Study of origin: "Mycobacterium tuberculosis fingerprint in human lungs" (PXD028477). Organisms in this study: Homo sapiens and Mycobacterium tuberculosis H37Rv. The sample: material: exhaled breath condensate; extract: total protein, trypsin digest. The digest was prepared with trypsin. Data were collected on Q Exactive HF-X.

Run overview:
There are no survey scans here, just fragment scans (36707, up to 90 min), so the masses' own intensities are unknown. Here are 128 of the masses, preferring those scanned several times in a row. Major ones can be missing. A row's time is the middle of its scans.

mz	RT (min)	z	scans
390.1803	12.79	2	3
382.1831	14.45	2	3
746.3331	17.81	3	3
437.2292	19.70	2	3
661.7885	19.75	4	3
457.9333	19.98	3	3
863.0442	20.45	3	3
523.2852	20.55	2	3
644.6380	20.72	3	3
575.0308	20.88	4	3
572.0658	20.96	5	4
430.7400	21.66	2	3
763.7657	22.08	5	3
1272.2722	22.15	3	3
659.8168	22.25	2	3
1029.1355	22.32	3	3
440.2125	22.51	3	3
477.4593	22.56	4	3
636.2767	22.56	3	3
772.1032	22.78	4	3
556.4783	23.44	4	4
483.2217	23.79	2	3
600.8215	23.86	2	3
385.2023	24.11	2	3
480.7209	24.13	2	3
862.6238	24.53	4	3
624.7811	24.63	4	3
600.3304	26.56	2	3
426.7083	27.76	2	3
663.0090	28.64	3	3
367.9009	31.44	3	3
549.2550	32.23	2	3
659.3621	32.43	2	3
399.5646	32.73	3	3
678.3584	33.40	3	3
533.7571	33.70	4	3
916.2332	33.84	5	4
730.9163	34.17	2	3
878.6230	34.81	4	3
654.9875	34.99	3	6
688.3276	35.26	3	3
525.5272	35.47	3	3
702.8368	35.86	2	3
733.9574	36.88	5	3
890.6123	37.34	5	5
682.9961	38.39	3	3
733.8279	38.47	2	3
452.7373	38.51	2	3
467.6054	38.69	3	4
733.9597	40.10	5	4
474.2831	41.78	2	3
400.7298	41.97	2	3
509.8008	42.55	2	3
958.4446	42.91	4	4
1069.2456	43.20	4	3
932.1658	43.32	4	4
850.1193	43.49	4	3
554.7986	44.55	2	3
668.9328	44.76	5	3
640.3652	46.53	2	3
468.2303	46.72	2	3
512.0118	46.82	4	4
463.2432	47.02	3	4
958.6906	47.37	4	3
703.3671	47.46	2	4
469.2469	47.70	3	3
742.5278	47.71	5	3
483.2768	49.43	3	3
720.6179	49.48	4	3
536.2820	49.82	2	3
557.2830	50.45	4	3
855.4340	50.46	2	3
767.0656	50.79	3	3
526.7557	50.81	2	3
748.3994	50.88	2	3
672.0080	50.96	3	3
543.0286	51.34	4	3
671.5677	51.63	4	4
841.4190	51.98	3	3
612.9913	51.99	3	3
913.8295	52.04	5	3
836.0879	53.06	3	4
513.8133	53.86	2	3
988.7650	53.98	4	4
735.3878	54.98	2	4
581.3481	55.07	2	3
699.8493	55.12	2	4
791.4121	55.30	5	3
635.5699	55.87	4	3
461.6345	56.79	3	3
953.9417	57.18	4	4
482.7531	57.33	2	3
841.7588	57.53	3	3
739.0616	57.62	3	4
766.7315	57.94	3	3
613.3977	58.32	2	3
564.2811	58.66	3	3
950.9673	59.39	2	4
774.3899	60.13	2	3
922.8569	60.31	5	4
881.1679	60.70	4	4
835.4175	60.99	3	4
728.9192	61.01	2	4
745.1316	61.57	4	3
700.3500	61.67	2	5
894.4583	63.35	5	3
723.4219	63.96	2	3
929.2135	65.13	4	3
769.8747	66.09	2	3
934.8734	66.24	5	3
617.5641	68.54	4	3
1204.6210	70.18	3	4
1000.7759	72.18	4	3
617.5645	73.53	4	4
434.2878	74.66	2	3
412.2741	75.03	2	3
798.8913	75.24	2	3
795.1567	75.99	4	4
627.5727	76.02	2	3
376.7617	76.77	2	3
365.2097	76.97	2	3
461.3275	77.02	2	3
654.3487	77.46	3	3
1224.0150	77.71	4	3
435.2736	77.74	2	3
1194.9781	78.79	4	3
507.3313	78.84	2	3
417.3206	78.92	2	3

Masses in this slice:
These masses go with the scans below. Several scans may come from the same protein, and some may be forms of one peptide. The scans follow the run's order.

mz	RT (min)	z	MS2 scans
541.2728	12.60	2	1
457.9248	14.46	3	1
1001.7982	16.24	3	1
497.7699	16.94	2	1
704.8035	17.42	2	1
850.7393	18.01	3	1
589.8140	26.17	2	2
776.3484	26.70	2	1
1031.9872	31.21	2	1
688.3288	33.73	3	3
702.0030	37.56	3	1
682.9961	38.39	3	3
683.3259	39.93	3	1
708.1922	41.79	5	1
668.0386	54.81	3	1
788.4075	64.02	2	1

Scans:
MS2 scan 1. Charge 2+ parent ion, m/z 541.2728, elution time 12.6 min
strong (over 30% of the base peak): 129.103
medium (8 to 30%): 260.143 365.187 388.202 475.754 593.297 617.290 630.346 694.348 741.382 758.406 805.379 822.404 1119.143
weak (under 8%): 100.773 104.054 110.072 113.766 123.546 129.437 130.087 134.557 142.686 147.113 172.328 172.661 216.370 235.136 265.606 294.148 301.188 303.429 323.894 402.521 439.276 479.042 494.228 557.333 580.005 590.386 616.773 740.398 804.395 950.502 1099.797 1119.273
Assignment: MKQTVEAM(ox)K
Estimated confidence: 99%
Fragment ions:
- 147.113: y1
- 294.148: y2
- 365.187: y3
- 494.228: y4
- 593.297: y5
- 694.348: y6
- 822.404: y7
- 950.502: y8
- 475.754: y8++
- 260.143: b2
- 388.202: b3
- 129.103: y1-H2O
- 130.087: y1-NH3
- 301.188: y3-CH4SO
- 630.346: y6-CH4SO
- 758.406: y7-CH4SO
- 804.395: y7-H2O
- 805.379: y7-NH3
- 104.054: imm M

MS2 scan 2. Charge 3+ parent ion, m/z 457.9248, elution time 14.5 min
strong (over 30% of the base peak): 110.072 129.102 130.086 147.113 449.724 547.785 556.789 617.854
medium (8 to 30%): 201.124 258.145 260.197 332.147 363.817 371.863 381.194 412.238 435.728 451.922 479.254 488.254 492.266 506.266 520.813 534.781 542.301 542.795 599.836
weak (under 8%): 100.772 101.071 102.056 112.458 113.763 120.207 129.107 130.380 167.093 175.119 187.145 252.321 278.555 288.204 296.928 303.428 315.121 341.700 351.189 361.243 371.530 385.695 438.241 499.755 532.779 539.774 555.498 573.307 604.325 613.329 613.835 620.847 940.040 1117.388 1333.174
Assignment: HH(cam)RPGQQITLK
Estimated confidence: 70%
Alternative assignments: H(cam)HRPGQQITLK, 5%; none of these, 25%
Fragment ions (best match):
- 147.113: y1
- 260.197: y2
- 361.243: y3
- 520.813: y9++
- 617.854: y10++
- 412.238: y10+++
- 332.147: b2
- 385.695: b6++
- 449.724: b7++
- 506.266: b8++
- 556.789: b9++
- 613.329: b10++
- 129.102: y1-H2O
- 130.086: y1-NH3
- 547.785: b9-H2O++
- 604.325: b10-H2O++
- 451.922: parent-H2O+++
- 351.189: int H(cam)R
- 101.071: imm Q
- 110.072: imm H
- 613.835: b10++ 13C

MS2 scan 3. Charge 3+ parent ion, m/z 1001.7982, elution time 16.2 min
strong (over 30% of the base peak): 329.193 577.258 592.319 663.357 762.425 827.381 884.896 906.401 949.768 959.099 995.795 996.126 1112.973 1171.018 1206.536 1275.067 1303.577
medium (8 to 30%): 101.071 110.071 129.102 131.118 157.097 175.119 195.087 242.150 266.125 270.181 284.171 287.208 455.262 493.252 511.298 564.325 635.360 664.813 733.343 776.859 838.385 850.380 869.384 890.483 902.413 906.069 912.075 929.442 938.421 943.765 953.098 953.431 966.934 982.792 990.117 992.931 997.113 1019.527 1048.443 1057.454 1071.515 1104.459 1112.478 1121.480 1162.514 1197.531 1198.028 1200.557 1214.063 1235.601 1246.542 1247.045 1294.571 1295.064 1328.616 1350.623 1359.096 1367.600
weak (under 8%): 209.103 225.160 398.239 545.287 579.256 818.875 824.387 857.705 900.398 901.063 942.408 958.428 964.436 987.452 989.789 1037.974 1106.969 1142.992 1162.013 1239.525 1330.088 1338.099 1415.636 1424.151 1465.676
Assignment: HHEASSHADISRHSQAGQGQSEGSRTSR picked at isotope +3
Estimated confidence: 55%
Alternative assignments: none of these, 45%
Protein: Filaggrin (FLG, P20930), if the peptide is right
Fragment ions:
- 175.119: y1
- 663.357: y6
- 1328.616: b12
- 664.813: b12++
- 1465.676: b13
- 733.343: b13++
- 776.859: b14++
- 1198.028: b23++
- 101.071: imm Q
- 110.071: imm H

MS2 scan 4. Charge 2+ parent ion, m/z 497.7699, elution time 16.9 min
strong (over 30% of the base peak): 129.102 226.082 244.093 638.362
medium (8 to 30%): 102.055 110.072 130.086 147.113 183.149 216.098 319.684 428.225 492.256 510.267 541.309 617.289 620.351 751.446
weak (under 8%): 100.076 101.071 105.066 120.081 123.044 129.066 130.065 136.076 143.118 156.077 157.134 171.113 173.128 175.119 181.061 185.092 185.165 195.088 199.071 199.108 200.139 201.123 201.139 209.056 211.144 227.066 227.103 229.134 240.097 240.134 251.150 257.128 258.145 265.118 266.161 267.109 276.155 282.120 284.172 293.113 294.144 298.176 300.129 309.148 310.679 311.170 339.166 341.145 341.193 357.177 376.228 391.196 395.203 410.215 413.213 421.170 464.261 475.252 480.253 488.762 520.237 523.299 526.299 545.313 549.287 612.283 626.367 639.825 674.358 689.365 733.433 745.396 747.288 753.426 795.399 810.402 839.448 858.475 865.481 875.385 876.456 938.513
Assignment: ENLPISGHK
Estimated confidence: 99%
Protein: Filaggrin (FLG, P20930)
Fragment ions:
- 147.113: y1
- 284.172: y2
- 341.193: y3
- 428.225: y4
- 541.309: y5
- 638.362: y6
- 319.684: y6++
- 751.446: y7
- 376.228: y7++
- 865.481: y8
- 244.093: b2
- 357.177: b3
- 129.102: y1-H2O
- 130.086: y1-NH3
- 266.161: y2-H2O
- 410.215: y4-H2O
- 523.299: y5-H2O
- 620.351: y6-H2O
- 310.679: y6-H2O++
- 311.170: y6-NH3++
- 733.433: y7-H2O
- 226.082: b2-H2O
- 227.066: b2-NH3
- 339.166: b3-H2O
- 102.055: a1
- 216.098: a2
- 488.762: parent-H2O++
- 173.128: int IS-CO
- 183.149: int LP-CO
- 195.088: int GH
- 201.123: int IS
- 211.144: int LP
- 240.134: int ISG-H2O
- 258.145: int ISG
- 282.120: int SGH
- 298.176: int PIS
- 395.203: int ISGH
- 492.256: int PISGH
- 110.072: imm H
Probable co-eluting peptide: SQYEQLAEQNRK (3+), giving y4 545.313, y5 674.358, y6 745.396, y7 858.475

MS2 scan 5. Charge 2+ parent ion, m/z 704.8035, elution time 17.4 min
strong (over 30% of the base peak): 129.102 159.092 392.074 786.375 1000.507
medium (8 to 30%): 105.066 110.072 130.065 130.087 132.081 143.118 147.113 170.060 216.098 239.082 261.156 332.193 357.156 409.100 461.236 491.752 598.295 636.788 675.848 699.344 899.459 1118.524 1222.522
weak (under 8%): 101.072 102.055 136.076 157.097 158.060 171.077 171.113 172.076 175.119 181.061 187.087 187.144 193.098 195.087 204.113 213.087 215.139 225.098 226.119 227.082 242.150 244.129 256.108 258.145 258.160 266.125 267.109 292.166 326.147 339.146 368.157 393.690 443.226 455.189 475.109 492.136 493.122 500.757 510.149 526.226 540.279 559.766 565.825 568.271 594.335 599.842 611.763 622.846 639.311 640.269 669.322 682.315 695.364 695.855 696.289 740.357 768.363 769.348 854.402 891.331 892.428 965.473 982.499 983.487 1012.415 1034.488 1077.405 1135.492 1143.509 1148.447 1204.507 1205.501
Assignment: WC(cys)TISTHEANK
Estimated confidence: 90%
Fragment ions:
- 147.113: y1
- 261.156: y2
- 332.193: y3
- 461.236: y4
- 598.295: y5
- 699.344: y6
- 786.375: y7
- 393.690: y7++
- 899.459: y8
- 1000.507: y9
- 500.757: y9++
- 1222.522: y10
- 611.763: y10++
- 409.100: b2
- 510.149: b3
- 1077.405: b8
- 1148.447: b9
- 129.102: y1-H2O
- 130.087: y1-NH3
- 244.129: y2-NH3
- 443.226: y4-H2O
- 682.315: y6-NH3
- 768.363: y7-H2O
- 769.348: y7-NH3
- 982.499: y9-H2O
- 983.487: y9-NH3
- 491.752: y9-H2O++
- 1204.507: y10-H2O
- 1205.501: y10-NH3
- 492.136: b3-H2O
- 696.289: parent-NH3++
- 187.144: int TI-CO
- 215.139: int TI
- 267.109: int HE
- 326.147: int STH
- 368.157: int THE
- 455.189: int STHE
- 102.055: imm E
- 110.072: imm H
- 159.092: imm W

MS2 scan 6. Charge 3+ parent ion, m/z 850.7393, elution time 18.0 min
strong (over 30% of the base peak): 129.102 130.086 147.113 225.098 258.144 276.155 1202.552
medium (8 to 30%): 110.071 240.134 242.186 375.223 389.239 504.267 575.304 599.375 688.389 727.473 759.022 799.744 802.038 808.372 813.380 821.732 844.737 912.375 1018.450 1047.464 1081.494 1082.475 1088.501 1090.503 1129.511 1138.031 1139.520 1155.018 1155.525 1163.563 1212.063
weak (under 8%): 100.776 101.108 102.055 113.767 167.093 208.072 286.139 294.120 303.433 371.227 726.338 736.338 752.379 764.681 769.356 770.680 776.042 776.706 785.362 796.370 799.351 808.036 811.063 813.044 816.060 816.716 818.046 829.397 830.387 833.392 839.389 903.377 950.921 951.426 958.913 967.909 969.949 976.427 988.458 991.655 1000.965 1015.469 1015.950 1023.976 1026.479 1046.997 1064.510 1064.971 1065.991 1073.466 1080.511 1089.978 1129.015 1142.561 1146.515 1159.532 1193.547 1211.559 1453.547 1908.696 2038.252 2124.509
Assignment: KESEAVEWQ(deam)QKAQM(ox)VQEDLEK
Estimated confidence: 65%
Alternative assignments: none of these, 35%
Protein: Moesin (MSN, P26038), if the peptide is right
Fragment ions:
- 147.113: y1
- 276.155: y2
- 389.239: y3
- 504.267: y4
- 1211.559: y20++
- 808.036: y20+++
- 258.144: b2
- 1023.976: b17++
- 1081.494: b18++
- 1138.031: b19++
- 1202.552: b20++
- 129.102: y1-H2O
- 130.086: y1-NH3
- 371.227: y3-H2O
- 240.134: b2-H2O
- 1015.469: b17-NH3++
- 1129.511: b19-NH3++
- 1193.547: b20-H2O++
- 101.108: a1
- 844.737: parent-H2O+++
- 102.055: imm E
- 808.372: y20+++ 13C
- 1212.063: y20++ 13C

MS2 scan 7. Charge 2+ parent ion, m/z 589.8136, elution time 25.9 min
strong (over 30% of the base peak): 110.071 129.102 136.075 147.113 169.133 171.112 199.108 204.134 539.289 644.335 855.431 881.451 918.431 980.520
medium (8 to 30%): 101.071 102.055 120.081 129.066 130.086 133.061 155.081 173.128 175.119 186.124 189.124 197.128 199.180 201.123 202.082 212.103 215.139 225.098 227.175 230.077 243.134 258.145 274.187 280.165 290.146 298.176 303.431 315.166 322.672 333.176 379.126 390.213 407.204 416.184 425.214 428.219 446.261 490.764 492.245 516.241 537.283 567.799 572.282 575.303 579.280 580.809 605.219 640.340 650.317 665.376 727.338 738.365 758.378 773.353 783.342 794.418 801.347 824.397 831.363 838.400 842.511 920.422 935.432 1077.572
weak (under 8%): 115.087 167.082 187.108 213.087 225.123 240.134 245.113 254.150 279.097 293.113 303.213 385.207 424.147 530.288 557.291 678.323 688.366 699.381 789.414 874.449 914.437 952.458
Assignment: no peptide assigned

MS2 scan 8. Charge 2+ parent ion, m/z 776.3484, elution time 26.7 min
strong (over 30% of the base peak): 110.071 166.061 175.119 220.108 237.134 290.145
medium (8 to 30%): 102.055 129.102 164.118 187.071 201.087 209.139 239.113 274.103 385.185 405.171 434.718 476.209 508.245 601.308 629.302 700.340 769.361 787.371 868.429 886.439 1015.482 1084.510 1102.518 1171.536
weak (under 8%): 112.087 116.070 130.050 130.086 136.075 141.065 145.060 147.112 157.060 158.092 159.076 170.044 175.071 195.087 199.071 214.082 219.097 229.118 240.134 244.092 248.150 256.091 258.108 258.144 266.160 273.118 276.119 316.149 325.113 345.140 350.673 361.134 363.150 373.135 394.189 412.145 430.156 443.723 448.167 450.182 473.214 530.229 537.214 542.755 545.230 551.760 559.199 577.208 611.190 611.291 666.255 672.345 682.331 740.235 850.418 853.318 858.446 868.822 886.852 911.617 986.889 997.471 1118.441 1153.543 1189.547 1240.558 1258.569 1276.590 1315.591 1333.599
Assignment: HTFSGVASVESSSGEA
Estimated confidence: 99%
Fragment ions:
- 219.097: y2
- 276.119: y3
- 363.150: y4
- 450.182: y5
- 537.214: y6
- 666.255: y7
- 239.113: b2
- 473.214: b4
- 530.229: b5
- 629.302: b6
- 700.340: b7
- 787.371: b8
- 394.189: b8++
- 886.439: b9
- 443.723: b9++
- 1015.482: b10
- 508.245: b10++
- 1102.518: b11
- 551.760: b11++
- 1189.547: b12
- 1333.599: b14
- 201.087: y2-H2O
- 258.108: y3-H2O
- 345.140: y4-H2O
- 611.291: b6-H2O
- 682.331: b7-H2O
- 769.361: b8-H2O
- 385.185: b8-H2O++
- 868.429: b9-H2O
- 434.718: b9-H2O++
- 997.471: b10-H2O
- 1084.510: b11-H2O
- 542.755: b11-H2O++
- 1171.536: b12-H2O
- 1258.569: b13-H2O
- 1315.591: b14-H2O
- 601.308: a6
- 672.345: a7
- 858.446: a9
- 141.065: int AS-H2O
- 145.060: int SG
- 157.060: int SS-H2O
- 159.076: int AS
- 175.071: int SS
- 187.071: int GE
- 229.118: int VE
- 240.134: int VAS-H2O
- 256.091: int SGE-H2O
- 258.144: int VAS
- 274.103: int SGE
- 316.149: int SVE
- 361.134: int SSGE
- 102.055: imm E
- 110.071: imm H

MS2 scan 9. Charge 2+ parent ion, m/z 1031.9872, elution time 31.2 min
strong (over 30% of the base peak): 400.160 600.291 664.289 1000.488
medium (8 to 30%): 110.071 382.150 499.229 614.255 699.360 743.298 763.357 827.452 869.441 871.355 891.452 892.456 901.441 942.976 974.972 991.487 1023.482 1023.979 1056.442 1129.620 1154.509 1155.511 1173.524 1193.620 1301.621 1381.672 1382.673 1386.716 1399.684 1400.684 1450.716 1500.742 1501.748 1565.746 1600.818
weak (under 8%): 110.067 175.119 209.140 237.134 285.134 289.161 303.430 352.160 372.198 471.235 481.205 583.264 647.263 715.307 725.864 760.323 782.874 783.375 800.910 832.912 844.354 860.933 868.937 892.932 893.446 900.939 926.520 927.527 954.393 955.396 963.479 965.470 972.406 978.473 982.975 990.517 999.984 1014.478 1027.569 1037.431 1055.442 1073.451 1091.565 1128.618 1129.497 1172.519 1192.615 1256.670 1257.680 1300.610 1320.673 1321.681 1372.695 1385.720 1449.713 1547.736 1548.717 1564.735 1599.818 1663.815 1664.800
Assignment: DFHVDEQTTVKVPMM(ox)NR
Estimated confidence: 60%
Alternative assignments: DFHVDEQTTVKVPM(ox)MNR, 40%
Fragment ions (best match):
- 175.119: y1
- 289.161: y2
- 664.289: y5
- 763.357: y6
- 891.452: y7
- 990.517: y8
- 1091.565: y9
- 1192.615: y10
- 1320.673: y11
- 1449.713: y12
- 1564.735: y13
- 782.874: y13++
- 1663.815: y14
- 900.939: y15++
- 400.160: b3
- 499.229: b4
- 614.255: b5
- 743.298: b6
- 871.355: b7
- 972.406: b8
- 1073.451: b9
- 1172.519: b10
- 1300.610: b11
- 1399.684: b12
- 372.198: y3-CH4SO
- 600.291: y5-CH4SO
- 647.263: y5-NH3
- 699.360: y6-CH4SO
- 827.452: y7-CH4SO
- 926.520: y8-CH4SO
- 1027.569: y9-CH4SO
- 1128.618: y10-CH4SO
- 1256.670: y11-CH4SO
- 1385.720: y12-CH4SO
- 1500.742: y13-CH4SO
- 1599.818: y14-CH4SO
- 868.937: y15-CH4SO++
- 965.470: y16-H2O++
- 382.150: b3-H2O
- 954.393: b8-H2O
- 1055.442: b9-H2O
- 1154.509: b10-H2O
- 1381.672: b12-H2O
- 471.235: a4
- 715.307: a6
- 999.984: parent-CH4SO++
- 209.140: int HV-CO
- 237.134: int HV
- 285.134: int FH
- 352.160: int HVD
- 481.205: int HVDE
- 110.071: imm H
- 783.375: y13++ 13C
- 892.456: y7 13C
- 955.396: b8-H2O 13C
- 1056.442: b9-H2O 13C
- 1129.620: y10-CH4SO 13C
- 1321.681: y11 13C

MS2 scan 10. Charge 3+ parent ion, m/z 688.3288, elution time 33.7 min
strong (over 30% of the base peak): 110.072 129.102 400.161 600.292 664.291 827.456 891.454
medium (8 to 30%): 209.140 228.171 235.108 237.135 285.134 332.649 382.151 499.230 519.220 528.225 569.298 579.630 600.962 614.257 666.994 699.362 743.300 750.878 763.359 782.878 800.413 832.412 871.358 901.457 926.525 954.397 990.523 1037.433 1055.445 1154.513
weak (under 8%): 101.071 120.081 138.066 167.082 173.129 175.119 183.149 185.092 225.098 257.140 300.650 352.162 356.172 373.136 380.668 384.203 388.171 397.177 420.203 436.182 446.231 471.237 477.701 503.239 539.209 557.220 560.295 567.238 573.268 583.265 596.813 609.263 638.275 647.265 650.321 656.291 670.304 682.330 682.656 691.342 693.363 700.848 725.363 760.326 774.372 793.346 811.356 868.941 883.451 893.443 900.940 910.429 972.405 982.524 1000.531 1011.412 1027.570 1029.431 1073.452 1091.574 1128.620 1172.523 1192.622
Assignment: DFHVDEQTTVKVPM(ox)MNR
Estimated confidence: 85%
Alternative assignments: DFHVDEQTTVKVPMM(ox)NR, 10%
Fragment ions (best match):
- 175.119: y1
- 420.203: y3
- 567.238: y4
- 664.291: y5
- 332.649: y5++
- 763.359: y6
- 891.454: y7
- 446.231: y7++
- 990.523: y8
- 1091.574: y9
- 1192.622: y10
- 596.813: y10++
- 725.363: y12++
- 782.878: y13++
- 832.412: y14++
- 900.940: y15++
- 600.962: y15+++
- 400.161: b3
- 499.230: b4
- 614.257: b5
- 743.300: b6
- 871.358: b7
- 436.182: b7++
- 972.405: b8
- 1073.452: b9
- 1172.523: b10
- 503.239: y4-CH4SO
- 600.292: y5-CH4SO
- 647.265: y5-NH3
- 300.650: y5-CH4SO++
- 699.362: y6-CH4SO
- 827.456: y7-CH4SO
- 926.525: y8-CH4SO
- 1027.570: y9-CH4SO
- 1128.620: y10-CH4SO
- 693.363: y12-CH4SO++
- 750.878: y13-CH4SO++
- 800.413: y14-CH4SO++
- 868.941: y15-CH4SO++
- 382.151: b3-H2O
- 954.397: b8-H2O
- 477.701: b8-H2O++
- 1055.445: b9-H2O
- 528.225: b9-H2O++
- 1154.513: b10-H2O
- 691.342: b12-H2O++
- 235.108: a2
- 471.237: a4
- 666.994: parent-CH4SO+++
- 682.330: parent-H2O+++
- 682.656: parent-NH3+++
- 209.140: int HV-CO
- 228.171: int VK
- 237.135: int HV
- 257.140: int FH-CO
- 285.134: int FH
- 352.162: int HVD
- 373.136: int DEQ
- 384.203: int FHV
- 101.071: imm Q
- 110.072: imm H
- 120.081: imm F

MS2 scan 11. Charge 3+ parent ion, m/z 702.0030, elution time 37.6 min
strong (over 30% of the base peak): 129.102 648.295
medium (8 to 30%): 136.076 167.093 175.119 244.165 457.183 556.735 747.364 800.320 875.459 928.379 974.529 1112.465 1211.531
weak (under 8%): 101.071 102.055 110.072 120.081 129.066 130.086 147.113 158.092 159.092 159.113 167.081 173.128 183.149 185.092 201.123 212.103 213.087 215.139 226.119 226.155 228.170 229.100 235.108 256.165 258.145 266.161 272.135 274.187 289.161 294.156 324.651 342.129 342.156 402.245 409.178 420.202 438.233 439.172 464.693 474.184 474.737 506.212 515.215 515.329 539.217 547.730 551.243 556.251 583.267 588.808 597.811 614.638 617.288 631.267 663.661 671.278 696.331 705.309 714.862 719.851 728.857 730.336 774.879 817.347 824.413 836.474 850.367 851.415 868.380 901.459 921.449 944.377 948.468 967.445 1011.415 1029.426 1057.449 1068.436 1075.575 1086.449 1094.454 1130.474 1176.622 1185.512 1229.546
Against scan 10, this peptide measures about 41.02 Da heavier. The peaks in common include that scan's y1 and y3. Moved by the same mass, divided by the ion's charge: scan 10's y15++ to 921.449, y15+++ to 614.638.
Assignment: DFH(cam)VDEQTTVKVPMMNR
Estimated confidence: 85%
Alternative assignments: none of these, 15%
Fragment ions:
- 175.119: y1
- 289.161: y2
- 420.202: y3
- 551.243: y4
- 648.295: y5
- 324.651: y5++
- 747.364: y6
- 875.459: y7
- 438.233: y7++
- 974.529: y8
- 1075.575: y9
- 1176.622: y10
- 774.879: y13++
- 824.413: y14++
- 921.449: y15++
- 614.638: y15+++
- 663.661: y16+++
- 457.183: b3
- 556.251: b4
- 671.278: b5
- 800.320: b6
- 928.379: b7
- 464.693: b7++
- 1029.426: b8
- 515.215: b8++
- 1130.474: b9
- 1229.546: b10
- 728.857: b12++
- 158.092: y1-NH3
- 272.135: y2-NH3
- 631.267: y5-NH3
- 730.336: y6-NH3
- 439.172: b3-H2O
- 1011.415: b8-H2O
- 506.212: b8-H2O++
- 1112.465: b9-H2O
- 556.735: b9-H2O++
- 1211.531: b10-H2O
- 719.851: b12-H2O++
- 235.108: a2
- 696.331: parent-NH3+++
- 173.128: int TV-CO
- 201.123: int TV
- 228.170: int VK
- 229.100: int PM
- 266.161: int H(cam)V-CO
- 294.156: int H(cam)V
- 342.156: int FH(cam)
- 474.184: int DEQT
- 101.071: imm Q
- 102.055: imm E
- 110.072: imm H
- 120.081: imm F

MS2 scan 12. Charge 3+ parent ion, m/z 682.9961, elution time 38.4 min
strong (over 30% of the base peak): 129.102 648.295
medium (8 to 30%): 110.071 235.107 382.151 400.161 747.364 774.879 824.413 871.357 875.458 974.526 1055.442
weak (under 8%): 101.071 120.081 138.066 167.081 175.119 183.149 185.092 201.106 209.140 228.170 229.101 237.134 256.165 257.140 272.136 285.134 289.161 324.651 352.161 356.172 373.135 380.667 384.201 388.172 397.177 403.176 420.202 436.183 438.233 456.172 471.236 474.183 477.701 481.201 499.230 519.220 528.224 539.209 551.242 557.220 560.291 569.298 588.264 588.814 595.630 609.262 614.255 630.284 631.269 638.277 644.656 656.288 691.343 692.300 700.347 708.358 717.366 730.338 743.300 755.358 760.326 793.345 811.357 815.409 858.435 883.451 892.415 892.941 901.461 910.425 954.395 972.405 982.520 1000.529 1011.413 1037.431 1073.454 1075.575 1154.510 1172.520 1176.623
Against scan 11, the neutral mass is about 57.02 Da lighter. Recurring here: that scan's y6, y7, y7++, y8, y9, y10, y13++ and y14++. Shifted by that mass: that scan's b3 to 400.161, b4 to 499.230, b5 to 614.255, b6 to 743.300, b7 to 871.357.
Assignment: DFHVDEQTTVKVPMMNR
Estimated confidence: 99%
Fragment ions:
- 175.119: y1
- 289.161: y2
- 420.202: y3
- 551.242: y4
- 648.295: y5
- 324.651: y5++
- 747.364: y6
- 875.458: y7
- 438.233: y7++
- 974.526: y8
- 1075.575: y9
- 1176.623: y10
- 588.814: y10++
- 717.366: y12++
- 774.879: y13++
- 824.413: y14++
- 892.941: y15++
- 595.630: y15+++
- 644.656: y16+++
- 400.161: b3
- 499.230: b4
- 614.255: b5
- 743.300: b6
- 871.357: b7
- 436.183: b7++
- 972.405: b8
- 1073.454: b9
- 1172.520: b10
- 700.347: b12++
- 272.136: y2-NH3
- 403.176: y3-NH3
- 631.269: y5-NH3
- 730.338: y6-NH3
- 858.435: y7-NH3
- 708.358: y12-H2O++
- 815.409: y14-H2O++
- 382.151: b3-H2O
- 954.395: b8-H2O
- 477.701: b8-H2O++
- 1055.442: b9-H2O
- 528.224: b9-H2O++
- 1154.510: b10-H2O
- 691.343: b12-H2O++
- 235.107: a2
- 471.236: a4
- 201.106: int PM-CO
- 209.140: int HV-CO
- 228.170: int VK
- 229.101: int PM
- 237.134: int HV
- 257.140: int FH-CO
- 285.134: int FH
- 352.161: int HVD
- 373.135: int DEQ
- 384.201: int FHV
- 474.183: int DEQT
- 481.201: int HVDE
- 101.071: imm Q
- 110.071: imm H
- 120.081: imm F

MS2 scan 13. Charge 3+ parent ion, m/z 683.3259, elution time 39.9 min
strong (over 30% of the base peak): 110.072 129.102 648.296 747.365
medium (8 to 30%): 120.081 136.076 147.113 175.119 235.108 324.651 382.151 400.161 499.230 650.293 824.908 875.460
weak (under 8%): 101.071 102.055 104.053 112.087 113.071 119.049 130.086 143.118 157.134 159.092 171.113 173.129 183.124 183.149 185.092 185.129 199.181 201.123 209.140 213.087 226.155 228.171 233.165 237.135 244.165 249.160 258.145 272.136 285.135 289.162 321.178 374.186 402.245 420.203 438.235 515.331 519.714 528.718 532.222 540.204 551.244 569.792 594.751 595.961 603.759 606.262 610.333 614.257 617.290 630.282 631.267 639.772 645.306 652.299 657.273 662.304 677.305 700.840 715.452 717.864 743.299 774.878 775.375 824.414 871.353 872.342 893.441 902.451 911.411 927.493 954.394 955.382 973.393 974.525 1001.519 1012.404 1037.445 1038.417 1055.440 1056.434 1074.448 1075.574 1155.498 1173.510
Relative to scan 12, the neutral mass is about 0.99 Da heavier. Shared peaks include scan 12's y4, y5, y5++, y6, y7, y7++, y8 and y9. Moved by the same mass, divided by the ion's charge: scan 12's b7 to 872.342, b8 to 973.393, b9 to 1074.448, b10 to 1173.510, b12++ to 700.840.
Assignment: DFHVDEQ(deam)TTVKVPMMNR
Estimated confidence: 98%
Fragment ions:
- 175.119: y1
- 289.162: y2
- 420.203: y3
- 551.244: y4
- 648.296: y5
- 324.651: y5++
- 747.365: y6
- 374.186: y6++
- 875.460: y7
- 438.235: y7++
- 974.525: y8
- 1075.574: y9
- 717.864: y12++
- 775.375: y13++
- 824.908: y14++
- 893.441: y15++
- 595.961: y15+++
- 400.161: b3
- 499.230: b4
- 614.257: b5
- 743.299: b6
- 872.342: b7
- 973.393: b8
- 1074.448: b9
- 1173.510: b10
- 700.840: b12++
- 272.136: y2-NH3
- 631.267: y5-NH3
- 382.151: b3-H2O
- 955.382: b8-H2O
- 1056.434: b9-H2O
- 528.718: b9-H2O++
- 1155.498: b10-H2O
- 235.108: a2
- 173.129: int TV-CO
- 201.123: int TV
- 209.140: int HV-CO
- 228.171: int VK
- 237.135: int HV
- 285.135: int FH
- 102.055: imm E
- 104.053: imm M
- 110.072: imm H
- 112.087: imm R-NH3
- 120.081: imm F

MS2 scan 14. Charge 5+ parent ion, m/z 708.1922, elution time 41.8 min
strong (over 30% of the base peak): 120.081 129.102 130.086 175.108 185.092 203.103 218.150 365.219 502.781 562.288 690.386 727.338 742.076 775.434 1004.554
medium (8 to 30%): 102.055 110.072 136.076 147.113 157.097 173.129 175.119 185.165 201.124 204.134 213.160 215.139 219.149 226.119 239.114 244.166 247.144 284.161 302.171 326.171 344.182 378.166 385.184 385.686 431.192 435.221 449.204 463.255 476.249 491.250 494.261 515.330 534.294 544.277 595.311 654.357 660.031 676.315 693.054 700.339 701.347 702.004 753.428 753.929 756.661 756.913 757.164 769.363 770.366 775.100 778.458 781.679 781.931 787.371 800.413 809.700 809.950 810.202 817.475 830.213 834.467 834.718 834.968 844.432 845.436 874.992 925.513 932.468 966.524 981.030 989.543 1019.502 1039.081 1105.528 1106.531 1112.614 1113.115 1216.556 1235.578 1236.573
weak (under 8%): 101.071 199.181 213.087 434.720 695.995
Assignment: TTVLVKNEESLVFVQTDKPIYKPEQTVKFR
Estimated confidence: 90%
Fragment ions:
- 175.119: y1
- 778.458: y6
- 1004.554: y8
- 502.781: y8++
- 753.428: y12++
- 817.475: y13++
- 874.992: y14++
- 925.513: y15++
- 989.543: y16++
- 660.031: y16+++
- 1039.081: y17++
- 693.054: y17+++
- 1112.614: y18++
- 742.076: y18+++
- 775.100: y19+++
- 203.103: b2
- 302.171: b3
- 981.030: y16-NH3++
- 185.092: b2-H2O
- 284.161: b3-H2O
- 1113.115: b20-NH3++
- 175.108: a2
- 476.249: int FVQT
- 101.071: imm Q
- 102.055: imm E
- 120.081: imm F
- 136.076: imm Y
- 753.929: y12++ 13C
- 775.434: y19+++ 13C
Probable co-eluting peptide: HTFSGVASVESSSGEAFHVGK (3+), giving y1 147.113, y2 204.134, b2 239.114, b7 700.339, b8 787.371, y8 844.432, y11 1105.528

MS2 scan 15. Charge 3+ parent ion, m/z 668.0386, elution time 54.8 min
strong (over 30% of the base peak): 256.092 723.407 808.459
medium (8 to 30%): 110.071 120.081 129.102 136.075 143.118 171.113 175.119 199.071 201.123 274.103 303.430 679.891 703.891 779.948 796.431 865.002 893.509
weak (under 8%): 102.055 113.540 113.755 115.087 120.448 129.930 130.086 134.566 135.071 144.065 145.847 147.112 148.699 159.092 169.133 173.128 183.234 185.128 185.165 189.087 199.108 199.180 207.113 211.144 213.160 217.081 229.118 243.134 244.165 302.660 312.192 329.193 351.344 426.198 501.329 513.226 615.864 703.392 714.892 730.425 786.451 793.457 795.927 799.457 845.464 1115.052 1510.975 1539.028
Assignment: unknown

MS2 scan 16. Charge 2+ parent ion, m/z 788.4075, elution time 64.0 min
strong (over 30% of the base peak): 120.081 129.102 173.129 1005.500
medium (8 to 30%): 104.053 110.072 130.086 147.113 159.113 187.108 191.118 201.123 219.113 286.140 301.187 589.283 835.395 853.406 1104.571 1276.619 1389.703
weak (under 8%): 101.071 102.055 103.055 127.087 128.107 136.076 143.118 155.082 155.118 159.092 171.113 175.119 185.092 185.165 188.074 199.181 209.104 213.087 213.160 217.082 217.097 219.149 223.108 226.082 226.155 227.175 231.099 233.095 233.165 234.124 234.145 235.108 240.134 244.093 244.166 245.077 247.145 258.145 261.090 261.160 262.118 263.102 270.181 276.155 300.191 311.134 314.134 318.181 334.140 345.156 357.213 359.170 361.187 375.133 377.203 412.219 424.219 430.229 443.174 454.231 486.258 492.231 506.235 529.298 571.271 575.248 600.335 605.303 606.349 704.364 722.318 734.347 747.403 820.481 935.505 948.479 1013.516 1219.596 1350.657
Assignment: SVLGDVGITEVFSD(-h2o)R
Estimated confidence: 55%
Alternative assignments: SVLGDVGITEVFS(-h2o)DR, 35%
Fragment ions (best match):
- 175.119: y1
- 359.170: y3
- 506.235: y4
- 605.303: y5
- 734.347: y6
- 835.395: y7
- 948.479: y8
- 1005.500: y9
- 1104.571: y10
- 1219.596: y11
- 1276.619: y12
- 1389.703: y13
- 187.108: b2
- 300.191: b3
- 357.213: b4
- 454.231: b5-H2O
- 159.113: a2
- 270.181: int VLG
- 286.140: int LGD
- 102.055: imm E
- 120.081: imm F

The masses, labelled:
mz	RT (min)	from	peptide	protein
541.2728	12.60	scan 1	MKQTVEAM(ox)K	-
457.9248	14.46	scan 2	HH(cam)RPGQQITLK (uncertain)	-
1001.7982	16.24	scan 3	HHEASSHADISRHSQAGQGQSEGSRTSR picked at isotope +3 (uncertain)	FLG, if the peptide is right
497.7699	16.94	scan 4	ENLPISGHK	FLG
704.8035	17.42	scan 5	WC(cys)TISTHEANK	-
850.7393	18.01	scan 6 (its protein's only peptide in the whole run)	KESEAVEWQ(deam)QKAQM(ox)VQEDLEK (uncertain)	MSN, if the peptide is right (rests on one peptide)
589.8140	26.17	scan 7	no label	-
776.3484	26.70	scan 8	HTFSGVASVESSSGEA	-
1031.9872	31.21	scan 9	DFHVDEQTTVKVPMM(ox)NR (site uncertain)	-
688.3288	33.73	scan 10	DFHVDEQTTVKVPM(ox)MNR (site uncertain)	-
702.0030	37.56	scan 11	DFH(cam)VDEQTTVKVPMMNR	-
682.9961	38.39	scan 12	DFHVDEQTTVKVPMMNR	-
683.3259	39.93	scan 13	DFHVDEQ(deam)TTVKVPMMNR	-
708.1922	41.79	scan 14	TTVLVKNEESLVFVQTDKPIYKPEQTVKFR	-
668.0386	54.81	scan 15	no label	-
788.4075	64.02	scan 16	SVLGDVGITEVFSD(-h2o)R (site uncertain)	-